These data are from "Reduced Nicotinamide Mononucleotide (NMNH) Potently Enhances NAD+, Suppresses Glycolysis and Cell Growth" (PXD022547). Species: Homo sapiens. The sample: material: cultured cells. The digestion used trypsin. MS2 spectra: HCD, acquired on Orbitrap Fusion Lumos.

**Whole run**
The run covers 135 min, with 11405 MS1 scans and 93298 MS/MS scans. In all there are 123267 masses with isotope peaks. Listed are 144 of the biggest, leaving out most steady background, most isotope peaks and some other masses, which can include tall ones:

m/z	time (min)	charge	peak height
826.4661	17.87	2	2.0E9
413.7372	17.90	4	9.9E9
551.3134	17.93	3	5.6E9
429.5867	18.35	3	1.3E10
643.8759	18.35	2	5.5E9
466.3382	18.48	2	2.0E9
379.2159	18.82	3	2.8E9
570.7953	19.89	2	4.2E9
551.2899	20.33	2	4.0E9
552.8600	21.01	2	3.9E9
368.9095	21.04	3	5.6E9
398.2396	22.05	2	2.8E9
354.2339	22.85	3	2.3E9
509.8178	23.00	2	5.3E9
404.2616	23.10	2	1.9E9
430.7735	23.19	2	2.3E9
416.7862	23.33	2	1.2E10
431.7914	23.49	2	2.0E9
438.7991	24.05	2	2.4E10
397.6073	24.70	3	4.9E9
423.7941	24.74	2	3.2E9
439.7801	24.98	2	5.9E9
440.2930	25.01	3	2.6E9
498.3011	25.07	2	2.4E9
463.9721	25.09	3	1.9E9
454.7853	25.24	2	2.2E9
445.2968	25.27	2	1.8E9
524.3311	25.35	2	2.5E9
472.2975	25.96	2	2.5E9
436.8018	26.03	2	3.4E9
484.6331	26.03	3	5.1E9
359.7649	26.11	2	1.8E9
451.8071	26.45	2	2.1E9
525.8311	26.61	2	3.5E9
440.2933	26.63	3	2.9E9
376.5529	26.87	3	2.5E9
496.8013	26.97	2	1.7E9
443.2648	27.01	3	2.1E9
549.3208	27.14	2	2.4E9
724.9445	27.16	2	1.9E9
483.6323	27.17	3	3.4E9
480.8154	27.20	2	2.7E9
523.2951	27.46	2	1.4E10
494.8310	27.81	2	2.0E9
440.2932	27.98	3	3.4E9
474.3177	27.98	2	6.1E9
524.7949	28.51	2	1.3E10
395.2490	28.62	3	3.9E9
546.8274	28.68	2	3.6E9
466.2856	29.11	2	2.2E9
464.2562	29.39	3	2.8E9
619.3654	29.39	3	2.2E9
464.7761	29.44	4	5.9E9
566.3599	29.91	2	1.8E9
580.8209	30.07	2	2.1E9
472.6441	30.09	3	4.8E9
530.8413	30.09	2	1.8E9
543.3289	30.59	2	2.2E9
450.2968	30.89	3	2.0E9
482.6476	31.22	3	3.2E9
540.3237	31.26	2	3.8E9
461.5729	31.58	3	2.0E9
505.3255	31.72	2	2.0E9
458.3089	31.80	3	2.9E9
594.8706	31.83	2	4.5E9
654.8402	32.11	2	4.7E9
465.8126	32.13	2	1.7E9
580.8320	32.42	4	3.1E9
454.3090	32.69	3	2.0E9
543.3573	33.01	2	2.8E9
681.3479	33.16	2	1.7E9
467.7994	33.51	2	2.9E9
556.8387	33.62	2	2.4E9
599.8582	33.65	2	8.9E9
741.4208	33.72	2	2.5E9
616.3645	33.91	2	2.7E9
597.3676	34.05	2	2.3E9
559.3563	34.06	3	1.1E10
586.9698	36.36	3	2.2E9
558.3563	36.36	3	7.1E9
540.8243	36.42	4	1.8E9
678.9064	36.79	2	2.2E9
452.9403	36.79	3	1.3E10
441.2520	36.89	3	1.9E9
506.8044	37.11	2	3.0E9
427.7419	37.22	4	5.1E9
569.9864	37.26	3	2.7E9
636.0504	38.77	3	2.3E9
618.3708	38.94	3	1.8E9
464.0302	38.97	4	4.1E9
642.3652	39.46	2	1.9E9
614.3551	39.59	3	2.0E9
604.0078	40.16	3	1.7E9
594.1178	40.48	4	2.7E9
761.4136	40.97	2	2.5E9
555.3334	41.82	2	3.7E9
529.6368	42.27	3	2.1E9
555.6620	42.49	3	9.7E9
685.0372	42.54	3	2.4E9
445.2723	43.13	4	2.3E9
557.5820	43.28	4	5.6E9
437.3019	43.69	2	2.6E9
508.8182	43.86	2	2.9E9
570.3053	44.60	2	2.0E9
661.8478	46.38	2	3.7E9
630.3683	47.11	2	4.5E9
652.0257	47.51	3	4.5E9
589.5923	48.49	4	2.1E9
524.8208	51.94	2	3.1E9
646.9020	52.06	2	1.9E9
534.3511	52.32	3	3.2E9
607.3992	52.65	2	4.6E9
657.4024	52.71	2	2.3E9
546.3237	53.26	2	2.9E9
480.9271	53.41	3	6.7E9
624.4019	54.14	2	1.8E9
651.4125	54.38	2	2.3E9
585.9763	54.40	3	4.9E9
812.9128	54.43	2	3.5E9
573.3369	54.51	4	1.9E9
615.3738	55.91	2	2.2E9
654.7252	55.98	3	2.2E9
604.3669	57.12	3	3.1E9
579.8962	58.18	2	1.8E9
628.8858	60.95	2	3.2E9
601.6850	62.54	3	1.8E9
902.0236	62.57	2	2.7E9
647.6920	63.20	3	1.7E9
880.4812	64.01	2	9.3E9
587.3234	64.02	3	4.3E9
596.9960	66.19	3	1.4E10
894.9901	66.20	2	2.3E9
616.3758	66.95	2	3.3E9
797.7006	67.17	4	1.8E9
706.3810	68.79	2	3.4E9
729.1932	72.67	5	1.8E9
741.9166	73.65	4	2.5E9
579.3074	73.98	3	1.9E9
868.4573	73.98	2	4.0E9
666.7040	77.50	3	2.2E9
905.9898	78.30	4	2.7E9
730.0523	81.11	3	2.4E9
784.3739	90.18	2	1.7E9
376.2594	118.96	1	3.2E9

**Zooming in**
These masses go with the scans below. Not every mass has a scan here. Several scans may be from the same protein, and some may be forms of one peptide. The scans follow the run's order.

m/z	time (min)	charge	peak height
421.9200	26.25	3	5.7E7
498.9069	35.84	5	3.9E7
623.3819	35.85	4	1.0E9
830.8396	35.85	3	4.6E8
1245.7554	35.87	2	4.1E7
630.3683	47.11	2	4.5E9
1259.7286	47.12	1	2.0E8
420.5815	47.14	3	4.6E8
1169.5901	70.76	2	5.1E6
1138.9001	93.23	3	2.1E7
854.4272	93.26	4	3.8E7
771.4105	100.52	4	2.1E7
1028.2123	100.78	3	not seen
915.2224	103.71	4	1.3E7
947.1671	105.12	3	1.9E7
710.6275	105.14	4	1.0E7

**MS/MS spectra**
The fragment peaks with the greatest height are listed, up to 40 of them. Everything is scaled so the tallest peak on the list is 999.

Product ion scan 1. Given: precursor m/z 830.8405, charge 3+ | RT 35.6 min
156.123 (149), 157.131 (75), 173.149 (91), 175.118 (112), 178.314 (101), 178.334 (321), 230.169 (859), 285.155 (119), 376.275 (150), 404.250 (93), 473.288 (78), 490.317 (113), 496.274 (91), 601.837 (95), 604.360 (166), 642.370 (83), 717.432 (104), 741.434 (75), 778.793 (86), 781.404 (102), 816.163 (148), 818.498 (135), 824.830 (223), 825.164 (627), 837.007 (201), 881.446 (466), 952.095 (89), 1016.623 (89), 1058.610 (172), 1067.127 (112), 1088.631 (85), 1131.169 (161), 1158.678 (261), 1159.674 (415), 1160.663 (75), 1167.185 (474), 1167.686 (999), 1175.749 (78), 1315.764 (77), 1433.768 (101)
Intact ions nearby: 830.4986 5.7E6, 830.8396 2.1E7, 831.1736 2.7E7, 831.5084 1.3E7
First choice: (tmt)-TQEK(tmt)EQIK(tmt)TLNNK(tmt)
Probability correct: 0.99
Not ruled out: nothing close
Source protein: Keratin, type II cytoskeletal 8 (KRT8, P05787) (or a close relative)
Fragment annotation: 230.169 = tag ion; 825.164 = prec-17(3+); 824.830 = prec-18(3+); 837.007 = b8(2+); 604.360 = y3; 376.275 = y1; 818.498 = y5; 490.317 = y2; 717.432 = y4; 601.837 = b6(2+); 952.095 = y10(2+); 1016.623 = y11(2+); 1175.749 = y6; 473.288 = b4(2+); 1315.764 = b7

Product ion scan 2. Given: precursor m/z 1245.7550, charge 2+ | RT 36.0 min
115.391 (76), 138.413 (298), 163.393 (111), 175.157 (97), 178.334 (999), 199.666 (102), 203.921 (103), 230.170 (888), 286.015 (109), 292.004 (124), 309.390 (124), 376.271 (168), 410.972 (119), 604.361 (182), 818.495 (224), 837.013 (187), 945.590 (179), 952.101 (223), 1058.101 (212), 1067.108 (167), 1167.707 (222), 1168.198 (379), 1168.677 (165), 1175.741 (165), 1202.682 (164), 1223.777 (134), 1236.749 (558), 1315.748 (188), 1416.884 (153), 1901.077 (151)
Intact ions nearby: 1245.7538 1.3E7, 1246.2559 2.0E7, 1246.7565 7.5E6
The same neutral mass as scan 1, in a different charge state and at about the same time. Recurring here: scan 1's b7, b8(2+), y1, y3, y5, y6 and y10(2+).
First choice: (tmt)-TQEK(tmt)EQIK(tmt)TLNNK(tmt)
Probability correct: 0.99
Not ruled out: nothing close
Source protein: Keratin, type II cytoskeletal 8 (KRT8, P05787) (or a close relative)
Fragment annotation: 230.170 = tag ion; 1236.749 = prec-18(2+); 818.495 = y5; 952.101 = y10(2+); 1315.748 = b7; 837.013 = b8(2+); 604.361 = y3; 945.590 = b4; 376.271 = y1; 1175.741 = y6; 1202.682 = b6; 1416.884 = y8

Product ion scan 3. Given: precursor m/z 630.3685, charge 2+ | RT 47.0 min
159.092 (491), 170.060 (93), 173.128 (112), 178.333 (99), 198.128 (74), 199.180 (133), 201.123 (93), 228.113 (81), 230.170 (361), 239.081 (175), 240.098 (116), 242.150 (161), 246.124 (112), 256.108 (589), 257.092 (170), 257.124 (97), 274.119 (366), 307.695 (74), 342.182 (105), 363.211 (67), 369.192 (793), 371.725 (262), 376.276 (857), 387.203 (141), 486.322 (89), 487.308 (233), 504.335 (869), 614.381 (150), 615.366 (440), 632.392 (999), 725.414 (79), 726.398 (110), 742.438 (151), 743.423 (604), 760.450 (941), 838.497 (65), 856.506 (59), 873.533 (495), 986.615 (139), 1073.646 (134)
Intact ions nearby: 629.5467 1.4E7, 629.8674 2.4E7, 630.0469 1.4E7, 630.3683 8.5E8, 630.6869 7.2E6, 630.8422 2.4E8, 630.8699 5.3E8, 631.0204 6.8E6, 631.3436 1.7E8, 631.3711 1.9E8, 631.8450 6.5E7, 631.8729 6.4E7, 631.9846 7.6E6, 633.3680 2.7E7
First choice: WSLLQQQK(tmt)
Probability correct: 0.99
Not ruled out: nothing close
Source protein: Keratin, type II cytoskeletal 8 (KRT8, P05787) (or a close relative)
Fragment annotation: 632.392 = y3; 760.450 = y4; 504.335 = y2; 376.276 = y1; 369.192 = b3-18; 743.423 = y4-17; 256.108 = b2-18; 873.533 = y5; 159.092 = Imm-W; 615.366 = y3-17; 274.119 = b2; 230.170 = tag ion; 487.308 = y2-17; 242.150 = internal LQ; 742.438 = y4-18; 614.381 = y3-18; 387.203 = b3; 986.615 = y6; 1073.646 = y7; 173.128 = internal SL-28; 246.124 = a2; 257.124 = internal QQ; 201.123 = internal SL; 486.322 = y2-18; 856.506 = y5-17

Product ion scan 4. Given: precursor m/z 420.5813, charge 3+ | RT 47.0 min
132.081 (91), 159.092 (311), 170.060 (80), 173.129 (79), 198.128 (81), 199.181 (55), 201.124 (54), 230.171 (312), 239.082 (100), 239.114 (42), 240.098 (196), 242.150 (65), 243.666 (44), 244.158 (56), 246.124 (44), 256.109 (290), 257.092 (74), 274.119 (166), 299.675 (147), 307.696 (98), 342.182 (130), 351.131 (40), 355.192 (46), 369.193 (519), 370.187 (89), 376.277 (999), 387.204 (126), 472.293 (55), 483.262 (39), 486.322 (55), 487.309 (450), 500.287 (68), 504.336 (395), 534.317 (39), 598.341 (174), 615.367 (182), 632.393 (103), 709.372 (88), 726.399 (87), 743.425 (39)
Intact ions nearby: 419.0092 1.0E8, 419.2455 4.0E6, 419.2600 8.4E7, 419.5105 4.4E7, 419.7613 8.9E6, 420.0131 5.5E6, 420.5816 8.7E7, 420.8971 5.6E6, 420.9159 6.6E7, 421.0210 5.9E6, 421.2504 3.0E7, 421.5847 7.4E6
The same neutral mass as scan 3, at another charge and at about the same time. Recurring here: scan 3's b2, b3, y1, y2 and y3.
First choice: WSLLQQQK(tmt)
Probability correct: 0.99
Not ruled out: nothing close
Source protein: Keratin, type II cytoskeletal 8 (KRT8, P05787) (or a close relative)
Fragment annotation: 376.277 = y1; 369.193 = b3-18; 487.309 = y2-17; 504.336 = y2; 230.171 = tag ion; 159.092 = Imm-W; 256.109 = b2-18; 615.367 = y3-17; 274.119 = b2; 387.204 = b3; 632.393 = y3; 173.129 = internal SL-28; 500.287 = b4; 242.150 = internal LQ; 244.158 = y2-17(2+); 486.322 = y2-18; 472.293 = a4; 201.124 = internal SL; 246.124 = a2; 743.425 = y4-17

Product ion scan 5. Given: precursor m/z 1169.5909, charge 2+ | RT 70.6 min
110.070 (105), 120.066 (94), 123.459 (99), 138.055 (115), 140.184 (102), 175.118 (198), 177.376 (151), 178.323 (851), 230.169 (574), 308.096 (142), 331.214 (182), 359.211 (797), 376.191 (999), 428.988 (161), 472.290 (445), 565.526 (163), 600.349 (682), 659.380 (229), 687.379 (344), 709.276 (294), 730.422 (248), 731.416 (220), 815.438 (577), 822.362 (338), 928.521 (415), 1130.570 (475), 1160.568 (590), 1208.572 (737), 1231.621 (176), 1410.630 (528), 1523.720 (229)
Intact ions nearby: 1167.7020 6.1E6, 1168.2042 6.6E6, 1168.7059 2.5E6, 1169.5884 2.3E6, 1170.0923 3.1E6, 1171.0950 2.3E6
First choice: (tmt)-ELQSQISDTSVVLSMDNSR
Probability correct: 0.99
Not ruled out: nothing close
Source protein: Keratin, type II cytoskeletal 8 (KRT8, P05787) (or a close relative)
Fragment annotation: 376.191 = y3; 359.211 = b1; 1208.572 = y11; 600.349 = b3; 1160.568 = prec-18(2+); 815.438 = b5; 230.169 = tag ion; 1410.630 = y13; 1130.570 = b8; 472.290 = b2; 928.521 = b6; 687.379 = b4; 822.362 = y7; 709.276 = y6; 1523.720 = y14; 175.118 = y1; 331.214 = a1; 1231.621 = b9

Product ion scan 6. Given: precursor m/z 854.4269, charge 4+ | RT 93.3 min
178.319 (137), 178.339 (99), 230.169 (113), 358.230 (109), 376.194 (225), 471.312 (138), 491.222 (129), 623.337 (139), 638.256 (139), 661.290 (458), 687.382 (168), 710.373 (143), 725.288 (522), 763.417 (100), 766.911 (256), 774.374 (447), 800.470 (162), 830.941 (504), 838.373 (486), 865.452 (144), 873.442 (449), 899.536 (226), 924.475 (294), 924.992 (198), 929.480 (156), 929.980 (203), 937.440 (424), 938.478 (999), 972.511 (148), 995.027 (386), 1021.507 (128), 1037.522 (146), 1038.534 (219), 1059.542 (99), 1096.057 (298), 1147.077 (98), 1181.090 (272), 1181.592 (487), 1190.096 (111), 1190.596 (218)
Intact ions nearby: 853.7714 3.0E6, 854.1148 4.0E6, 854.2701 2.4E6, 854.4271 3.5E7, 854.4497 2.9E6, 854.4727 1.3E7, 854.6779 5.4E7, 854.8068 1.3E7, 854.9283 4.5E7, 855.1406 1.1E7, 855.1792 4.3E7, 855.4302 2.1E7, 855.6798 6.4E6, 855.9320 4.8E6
First choice: (tmt)-QLYEEEIRELQSQISDTSVVLSM(ox)DNSR
Probability correct: 0.99
Not ruled out: nothing close
Source protein: Keratin, type II cytoskeletal 8 (KRT8, P05787) (or a close relative)
Fragment annotation: 938.478 = b13(2+); 725.288 = y6; 830.941 = b11(2+); 1181.592 = b18-17(2+); 838.373 = y7; 661.290 = y6-64; 873.442 = y8-64; 774.374 = y7-64; 937.440 = y8; 995.027 = b14(2+); 1096.057 = b16(2+); 1181.090 = b18-18(2+); 766.911 = b10(2+); 376.194 = y3; 1190.596 = b18(2+) isotope; 929.980 = b13-17(2+); 929.480 = b13-18(2+); 972.511 = y9-64; 865.452 = b12-18(2+); 710.373 = b9(2+); 638.256 = y5; 471.312 = b2; 491.222 = y4; 1021.507 = b6; 230.169 = tag ion; 1190.096 = b18(2+); 358.230 = b1; 763.417 = b4; 1059.542 = y10-64

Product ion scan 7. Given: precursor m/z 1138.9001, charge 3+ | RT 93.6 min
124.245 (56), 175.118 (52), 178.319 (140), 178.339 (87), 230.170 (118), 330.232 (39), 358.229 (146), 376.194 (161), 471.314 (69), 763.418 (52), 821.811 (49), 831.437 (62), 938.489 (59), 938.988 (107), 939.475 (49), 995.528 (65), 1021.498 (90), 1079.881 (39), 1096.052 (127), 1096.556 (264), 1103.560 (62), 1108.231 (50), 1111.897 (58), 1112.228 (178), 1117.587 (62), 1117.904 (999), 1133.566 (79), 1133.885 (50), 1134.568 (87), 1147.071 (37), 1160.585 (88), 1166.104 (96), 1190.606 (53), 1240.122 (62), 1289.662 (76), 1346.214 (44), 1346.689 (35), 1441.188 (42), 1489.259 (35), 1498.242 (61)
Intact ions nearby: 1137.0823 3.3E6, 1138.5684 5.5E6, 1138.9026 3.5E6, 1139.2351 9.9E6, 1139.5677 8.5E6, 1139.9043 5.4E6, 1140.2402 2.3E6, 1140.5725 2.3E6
Same neutral mass as scan 6, in a different charge state and at about the same time. Shared peaks include scan 6's b1, b2, b4, b6, b13(2+), b16(2+) and y3.
First choice: (tmt)-QLYEEEIRELQSQISDTSVVLSM(ox)DNSR
Probability correct: 0.90
Not ruled out: nothing close
Source protein: Keratin, type II cytoskeletal 8 (KRT8, P05787) (or a close relative)
Fragment annotation: 1096.556 = b16(2+) isotope; 376.194 = y3; 358.229 = b1; 1096.052 = b16(2+); 230.170 = tag ion; 938.988 = b13(2+) isotope; 1021.498 = b6; 1160.585 = y11-64; 471.314 = b2; 938.489 = b13(2+); 763.418 = b4; 175.118 = y1; 330.232 = a1

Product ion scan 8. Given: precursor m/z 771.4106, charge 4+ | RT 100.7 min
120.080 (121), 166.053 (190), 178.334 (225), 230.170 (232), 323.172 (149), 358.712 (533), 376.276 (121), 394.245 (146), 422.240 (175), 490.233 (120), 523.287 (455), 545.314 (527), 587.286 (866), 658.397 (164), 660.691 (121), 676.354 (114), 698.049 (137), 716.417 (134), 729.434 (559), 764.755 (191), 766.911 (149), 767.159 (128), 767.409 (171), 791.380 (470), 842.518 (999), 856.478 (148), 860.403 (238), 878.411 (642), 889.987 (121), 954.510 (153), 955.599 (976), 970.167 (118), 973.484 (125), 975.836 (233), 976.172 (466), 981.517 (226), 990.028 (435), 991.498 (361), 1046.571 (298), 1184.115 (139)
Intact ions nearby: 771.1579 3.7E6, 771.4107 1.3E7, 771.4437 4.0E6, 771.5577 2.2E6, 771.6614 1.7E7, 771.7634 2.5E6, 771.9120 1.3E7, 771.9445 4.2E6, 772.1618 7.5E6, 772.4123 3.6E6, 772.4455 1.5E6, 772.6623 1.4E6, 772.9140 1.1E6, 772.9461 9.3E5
First choice: (tmt)-SLDMDSIIAEVK(tmt)AQYEDIANRSR
Probability correct: 0.90
Not ruled out: nothing close
Source protein: Keratin, type II cytoskeletal 8 (KRT8, P05787) (or a close relative)
Fragment annotation: 878.411 = b6; 358.712 = y6(2+); 545.314 = b3; 791.380 = b5; 990.028 = y15(2+); 991.498 = b7; 1046.571 = y16(2+); 860.403 = b6-18; 230.170 = tag ion; 981.517 = y15-17(2+); 764.755 = y18(3+); 767.409 = prec-17(4+) isotope; 954.510 = y14(2+); 766.911 = prec-18(4+); 1184.115 = b17(2+); 698.049 = y16(3+); 716.417 = y6; 767.159 = prec-17(4+); 973.484 = b7-18; 889.987 = y13(2+); 970.167 = b22(3+); 676.354 = b4

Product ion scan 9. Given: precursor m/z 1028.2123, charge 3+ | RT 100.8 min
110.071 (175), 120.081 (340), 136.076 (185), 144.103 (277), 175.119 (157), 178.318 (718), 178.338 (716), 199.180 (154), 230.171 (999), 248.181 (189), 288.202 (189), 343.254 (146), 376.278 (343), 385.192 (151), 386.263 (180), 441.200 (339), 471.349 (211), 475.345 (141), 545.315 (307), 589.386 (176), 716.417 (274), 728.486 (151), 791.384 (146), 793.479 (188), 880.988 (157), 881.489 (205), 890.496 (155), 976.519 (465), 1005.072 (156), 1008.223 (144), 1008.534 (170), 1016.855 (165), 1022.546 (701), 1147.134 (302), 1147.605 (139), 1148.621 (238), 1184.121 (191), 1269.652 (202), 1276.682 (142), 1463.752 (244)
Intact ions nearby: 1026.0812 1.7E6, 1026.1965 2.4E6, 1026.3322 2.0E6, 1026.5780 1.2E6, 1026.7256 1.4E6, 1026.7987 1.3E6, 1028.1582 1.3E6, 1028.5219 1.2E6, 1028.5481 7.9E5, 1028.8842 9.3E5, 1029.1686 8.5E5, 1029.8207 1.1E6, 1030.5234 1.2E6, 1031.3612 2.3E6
Same neutral mass as scan 8, at another charge and at about the same time. The peaks in common include that scan's b3, b5, b17(2+) and y6.
First choice: (tmt)-SLDMDSIIAEVK(tmt)AQYEDIANRSR
Probability correct: 0.60
Not ruled out: nothing close
Source protein: Keratin, type II cytoskeletal 8 (KRT8, P05787) (or a close relative), if the peptide is right
Fragment annotation: 230.171 = tag ion; 1022.546 = prec-17(3+); 545.315 = b3; 716.417 = y6; 881.489 = y13-17(2+); 1269.652 = y20(2+); 1184.121 = b17(2+); 136.076 = Imm-Y; 880.988 = b12(2+); 175.119 = y1; 791.384 = b5

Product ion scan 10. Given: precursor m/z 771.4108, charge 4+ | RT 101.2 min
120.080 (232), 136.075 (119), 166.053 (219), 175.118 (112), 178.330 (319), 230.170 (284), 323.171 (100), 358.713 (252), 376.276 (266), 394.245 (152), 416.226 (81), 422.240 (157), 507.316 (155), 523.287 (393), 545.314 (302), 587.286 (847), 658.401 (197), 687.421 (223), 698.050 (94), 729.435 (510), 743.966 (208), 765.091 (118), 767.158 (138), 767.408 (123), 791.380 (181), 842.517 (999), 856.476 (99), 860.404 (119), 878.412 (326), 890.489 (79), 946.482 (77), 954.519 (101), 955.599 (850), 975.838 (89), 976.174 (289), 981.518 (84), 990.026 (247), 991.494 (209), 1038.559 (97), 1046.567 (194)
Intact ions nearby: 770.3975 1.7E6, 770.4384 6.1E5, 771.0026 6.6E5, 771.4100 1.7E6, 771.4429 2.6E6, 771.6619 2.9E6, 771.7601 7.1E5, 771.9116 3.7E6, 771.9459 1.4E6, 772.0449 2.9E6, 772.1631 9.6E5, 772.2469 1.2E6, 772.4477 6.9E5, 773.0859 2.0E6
Same precursor as scan 8. The peaks in common include scan 8's b5, b6, b7, y6(2+), y14(2+), y15(2+), y16(2+) and y16(3+).
First choice: (tmt)-SLDMDSIIAEVK(tmt)AQYEDIANRSR
Probability correct: 0.90
Not ruled out: nothing close
Source protein: Keratin, type II cytoskeletal 8 (KRT8, P05787) (or a close relative)
Fragment annotation: 878.412 = b6; 545.314 = b3; 230.170 = tag ion; 358.713 = y6(2+); 990.026 = y15(2+); 991.494 = b7; 1046.567 = y16(2+); 791.380 = b5; 767.158 = prec-17(4+); 767.408 = prec-17(4+) isotope; 860.404 = b6-18; 136.075 = Imm-Y; 175.118 = y1; 954.519 = y14(2+); 698.050 = y16(3+); 981.518 = y15-17(2+); 416.226 = y7(2+)

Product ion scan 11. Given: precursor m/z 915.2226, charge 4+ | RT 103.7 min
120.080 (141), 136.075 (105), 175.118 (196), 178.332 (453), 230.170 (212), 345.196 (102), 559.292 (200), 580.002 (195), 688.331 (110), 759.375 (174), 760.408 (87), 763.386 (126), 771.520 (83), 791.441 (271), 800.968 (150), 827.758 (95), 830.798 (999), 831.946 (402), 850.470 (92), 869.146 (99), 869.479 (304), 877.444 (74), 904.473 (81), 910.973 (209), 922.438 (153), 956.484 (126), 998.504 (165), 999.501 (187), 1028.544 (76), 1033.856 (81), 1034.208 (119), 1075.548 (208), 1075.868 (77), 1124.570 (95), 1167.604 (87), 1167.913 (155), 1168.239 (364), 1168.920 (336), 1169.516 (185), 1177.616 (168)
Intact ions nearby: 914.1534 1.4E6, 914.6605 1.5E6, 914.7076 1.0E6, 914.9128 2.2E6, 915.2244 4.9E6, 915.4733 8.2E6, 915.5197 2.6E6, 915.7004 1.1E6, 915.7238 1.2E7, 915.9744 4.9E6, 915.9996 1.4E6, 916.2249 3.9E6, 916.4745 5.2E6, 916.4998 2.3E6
First choice: (tmt)-DVDEAYMN(deam)K(tmt)VELESRLEGLTDEINFLR
Probability correct: 0.95
Not ruled out: nothing close
Source protein: Keratin, type II cytoskeletal 8 (KRT8, P05787) (or a close relative)
Fragment annotation: 830.798 = y19(3+); 831.946 = y14(2+); 791.441 = y6; 230.170 = tag ion; 910.973 = prec-17(4+); 559.292 = b3; 175.118 = y1; 999.501 = b22(3+); 759.375 = b5; 1177.616 = y10; 998.504 = b13(2+); 922.438 = b6; 120.080 = Imm-F; 763.386 = b9(2+); 956.484 = b21(3+); 688.331 = b4; 136.075 = Imm-Y; 345.196 = b1; 869.146 = y20(3+); 827.758 = b17(3+); 1167.604 = b16-18(2+); 1033.856 = y24(3+); 877.444 = b11(2+)

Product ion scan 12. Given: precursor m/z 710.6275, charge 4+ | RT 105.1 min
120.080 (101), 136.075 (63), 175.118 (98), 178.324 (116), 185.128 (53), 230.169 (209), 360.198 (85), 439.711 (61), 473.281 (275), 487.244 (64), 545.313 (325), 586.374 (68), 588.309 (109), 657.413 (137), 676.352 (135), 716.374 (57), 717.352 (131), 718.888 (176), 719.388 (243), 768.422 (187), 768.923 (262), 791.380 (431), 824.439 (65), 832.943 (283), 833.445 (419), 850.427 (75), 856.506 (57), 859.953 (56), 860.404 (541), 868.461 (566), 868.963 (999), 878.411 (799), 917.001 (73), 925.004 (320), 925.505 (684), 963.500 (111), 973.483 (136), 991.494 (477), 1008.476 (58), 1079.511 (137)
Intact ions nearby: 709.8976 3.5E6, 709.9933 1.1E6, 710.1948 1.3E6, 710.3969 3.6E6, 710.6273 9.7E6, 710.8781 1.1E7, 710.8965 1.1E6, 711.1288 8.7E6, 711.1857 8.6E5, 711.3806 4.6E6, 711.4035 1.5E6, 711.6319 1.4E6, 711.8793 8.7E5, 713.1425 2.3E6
Relative to scan 8, this peptide measures about 243.13 Da lighter. The peaks in common include scan 8's b3, b4, b5, b6 and b7. Shifted by that mass, divided by the ion's charge: scan 8's y6 to 473.281 (y4 here), y13(2+) to 768.422 (y11(2+) here), y14(2+) to 832.943 (y12(2+) here), y15(2+) to 868.461 (y13(2+) here), y16(2+) to 925.004 (y14(2+) here).
First choice: (tmt)-SLDMDSIIAEVK(tmt)AQYEDIANR
Probability correct: 0.99
Not ruled out: nothing close
Source protein: Keratin, type II cytoskeletal 8 (KRT8, P05787) (or a close relative)
Fragment annotation: 868.963 = y13(2+) isotope; 878.411 = b6; 925.505 = y14(2+) isotope; 868.461 = y13(2+); 860.404 = b6-18; 991.494 = b7; 791.380 = b5; 833.445 = y12(2+) isotope; 545.313 = b3; 925.004 = y14(2+); 832.943 = y12(2+); 473.281 = y4; 768.923 = y11(2+) isotope; 719.388 = y10(2+) isotope; 230.169 = tag ion; 768.422 = y11(2+); 718.888 = y10(2+); 657.413 = internal AEVK(tmt); 1079.511 = y9; 973.483 = b7-18; 676.352 = b4; 717.352 = y6; 963.500 = a7; 588.309 = y5; 175.118 = y1; 360.198 = y3; 586.374 = internal EVK(tmt); 136.075 = Imm-Y; 1008.476 = y8; 859.953 = y13-17(2+); 185.128 = internal IA

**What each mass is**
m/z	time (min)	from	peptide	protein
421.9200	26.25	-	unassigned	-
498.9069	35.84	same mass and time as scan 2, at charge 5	(tmt)-TQEK(tmt)EQIK(tmt)TLNNK(tmt)	KRT8 (or a close relative)
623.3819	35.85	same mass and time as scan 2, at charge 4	(tmt)-TQEK(tmt)EQIK(tmt)TLNNK(tmt)	KRT8 (or a close relative)
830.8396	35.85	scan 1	(tmt)-TQEK(tmt)EQIK(tmt)TLNNK(tmt)	KRT8 (or a close relative)
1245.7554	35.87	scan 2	(tmt)-TQEK(tmt)EQIK(tmt)TLNNK(tmt)	KRT8 (or a close relative)
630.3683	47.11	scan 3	WSLLQQQK(tmt)	KRT8 (or a close relative)
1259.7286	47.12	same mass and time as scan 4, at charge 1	WSLLQQQK(tmt)	KRT8 (or a close relative)
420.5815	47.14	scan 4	WSLLQQQK(tmt)	KRT8 (or a close relative)
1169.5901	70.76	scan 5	(tmt)-ELQSQISDTSVVLSMDNSR	KRT8 (or a close relative)
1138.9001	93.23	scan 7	(tmt)-QLYEEEIRELQSQISDTSVVLSM(ox)DNSR	KRT8 (or a close relative)
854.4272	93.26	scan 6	(tmt)-QLYEEEIRELQSQISDTSVVLSM(ox)DNSR	KRT8 (or a close relative)
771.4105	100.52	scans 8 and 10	(tmt)-SLDMDSIIAEVK(tmt)AQYEDIANRSR	KRT8 (or a close relative)
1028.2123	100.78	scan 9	(tmt)-SLDMDSIIAEVK(tmt)AQYEDIANRSR (uncertain)	KRT8 (or a close relative), if the peptide is right
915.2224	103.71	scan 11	(tmt)-DVDEAYMN(deam)K(tmt)VELESRLEGLTDEINFLR	KRT8 (or a close relative)
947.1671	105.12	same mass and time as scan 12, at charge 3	(tmt)-SLDMDSIIAEVK(tmt)AQYEDIANR	KRT8 (or a close relative)
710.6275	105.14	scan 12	(tmt)-SLDMDSIIAEVK(tmt)AQYEDIANR	KRT8 (or a close relative)

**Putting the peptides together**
- Scans 1, 2, 3, 4, 5, 6, 7, 8, 10, 11 and 12: 7 peptides of Keratin, type II cytoskeletal 8 (KRT8, P05787). These scans cover residues 89-101, 123-130 and 199-275 of its 483 residues. 1 of the peptides could also come from a close relative. Scan 9 may belong here too.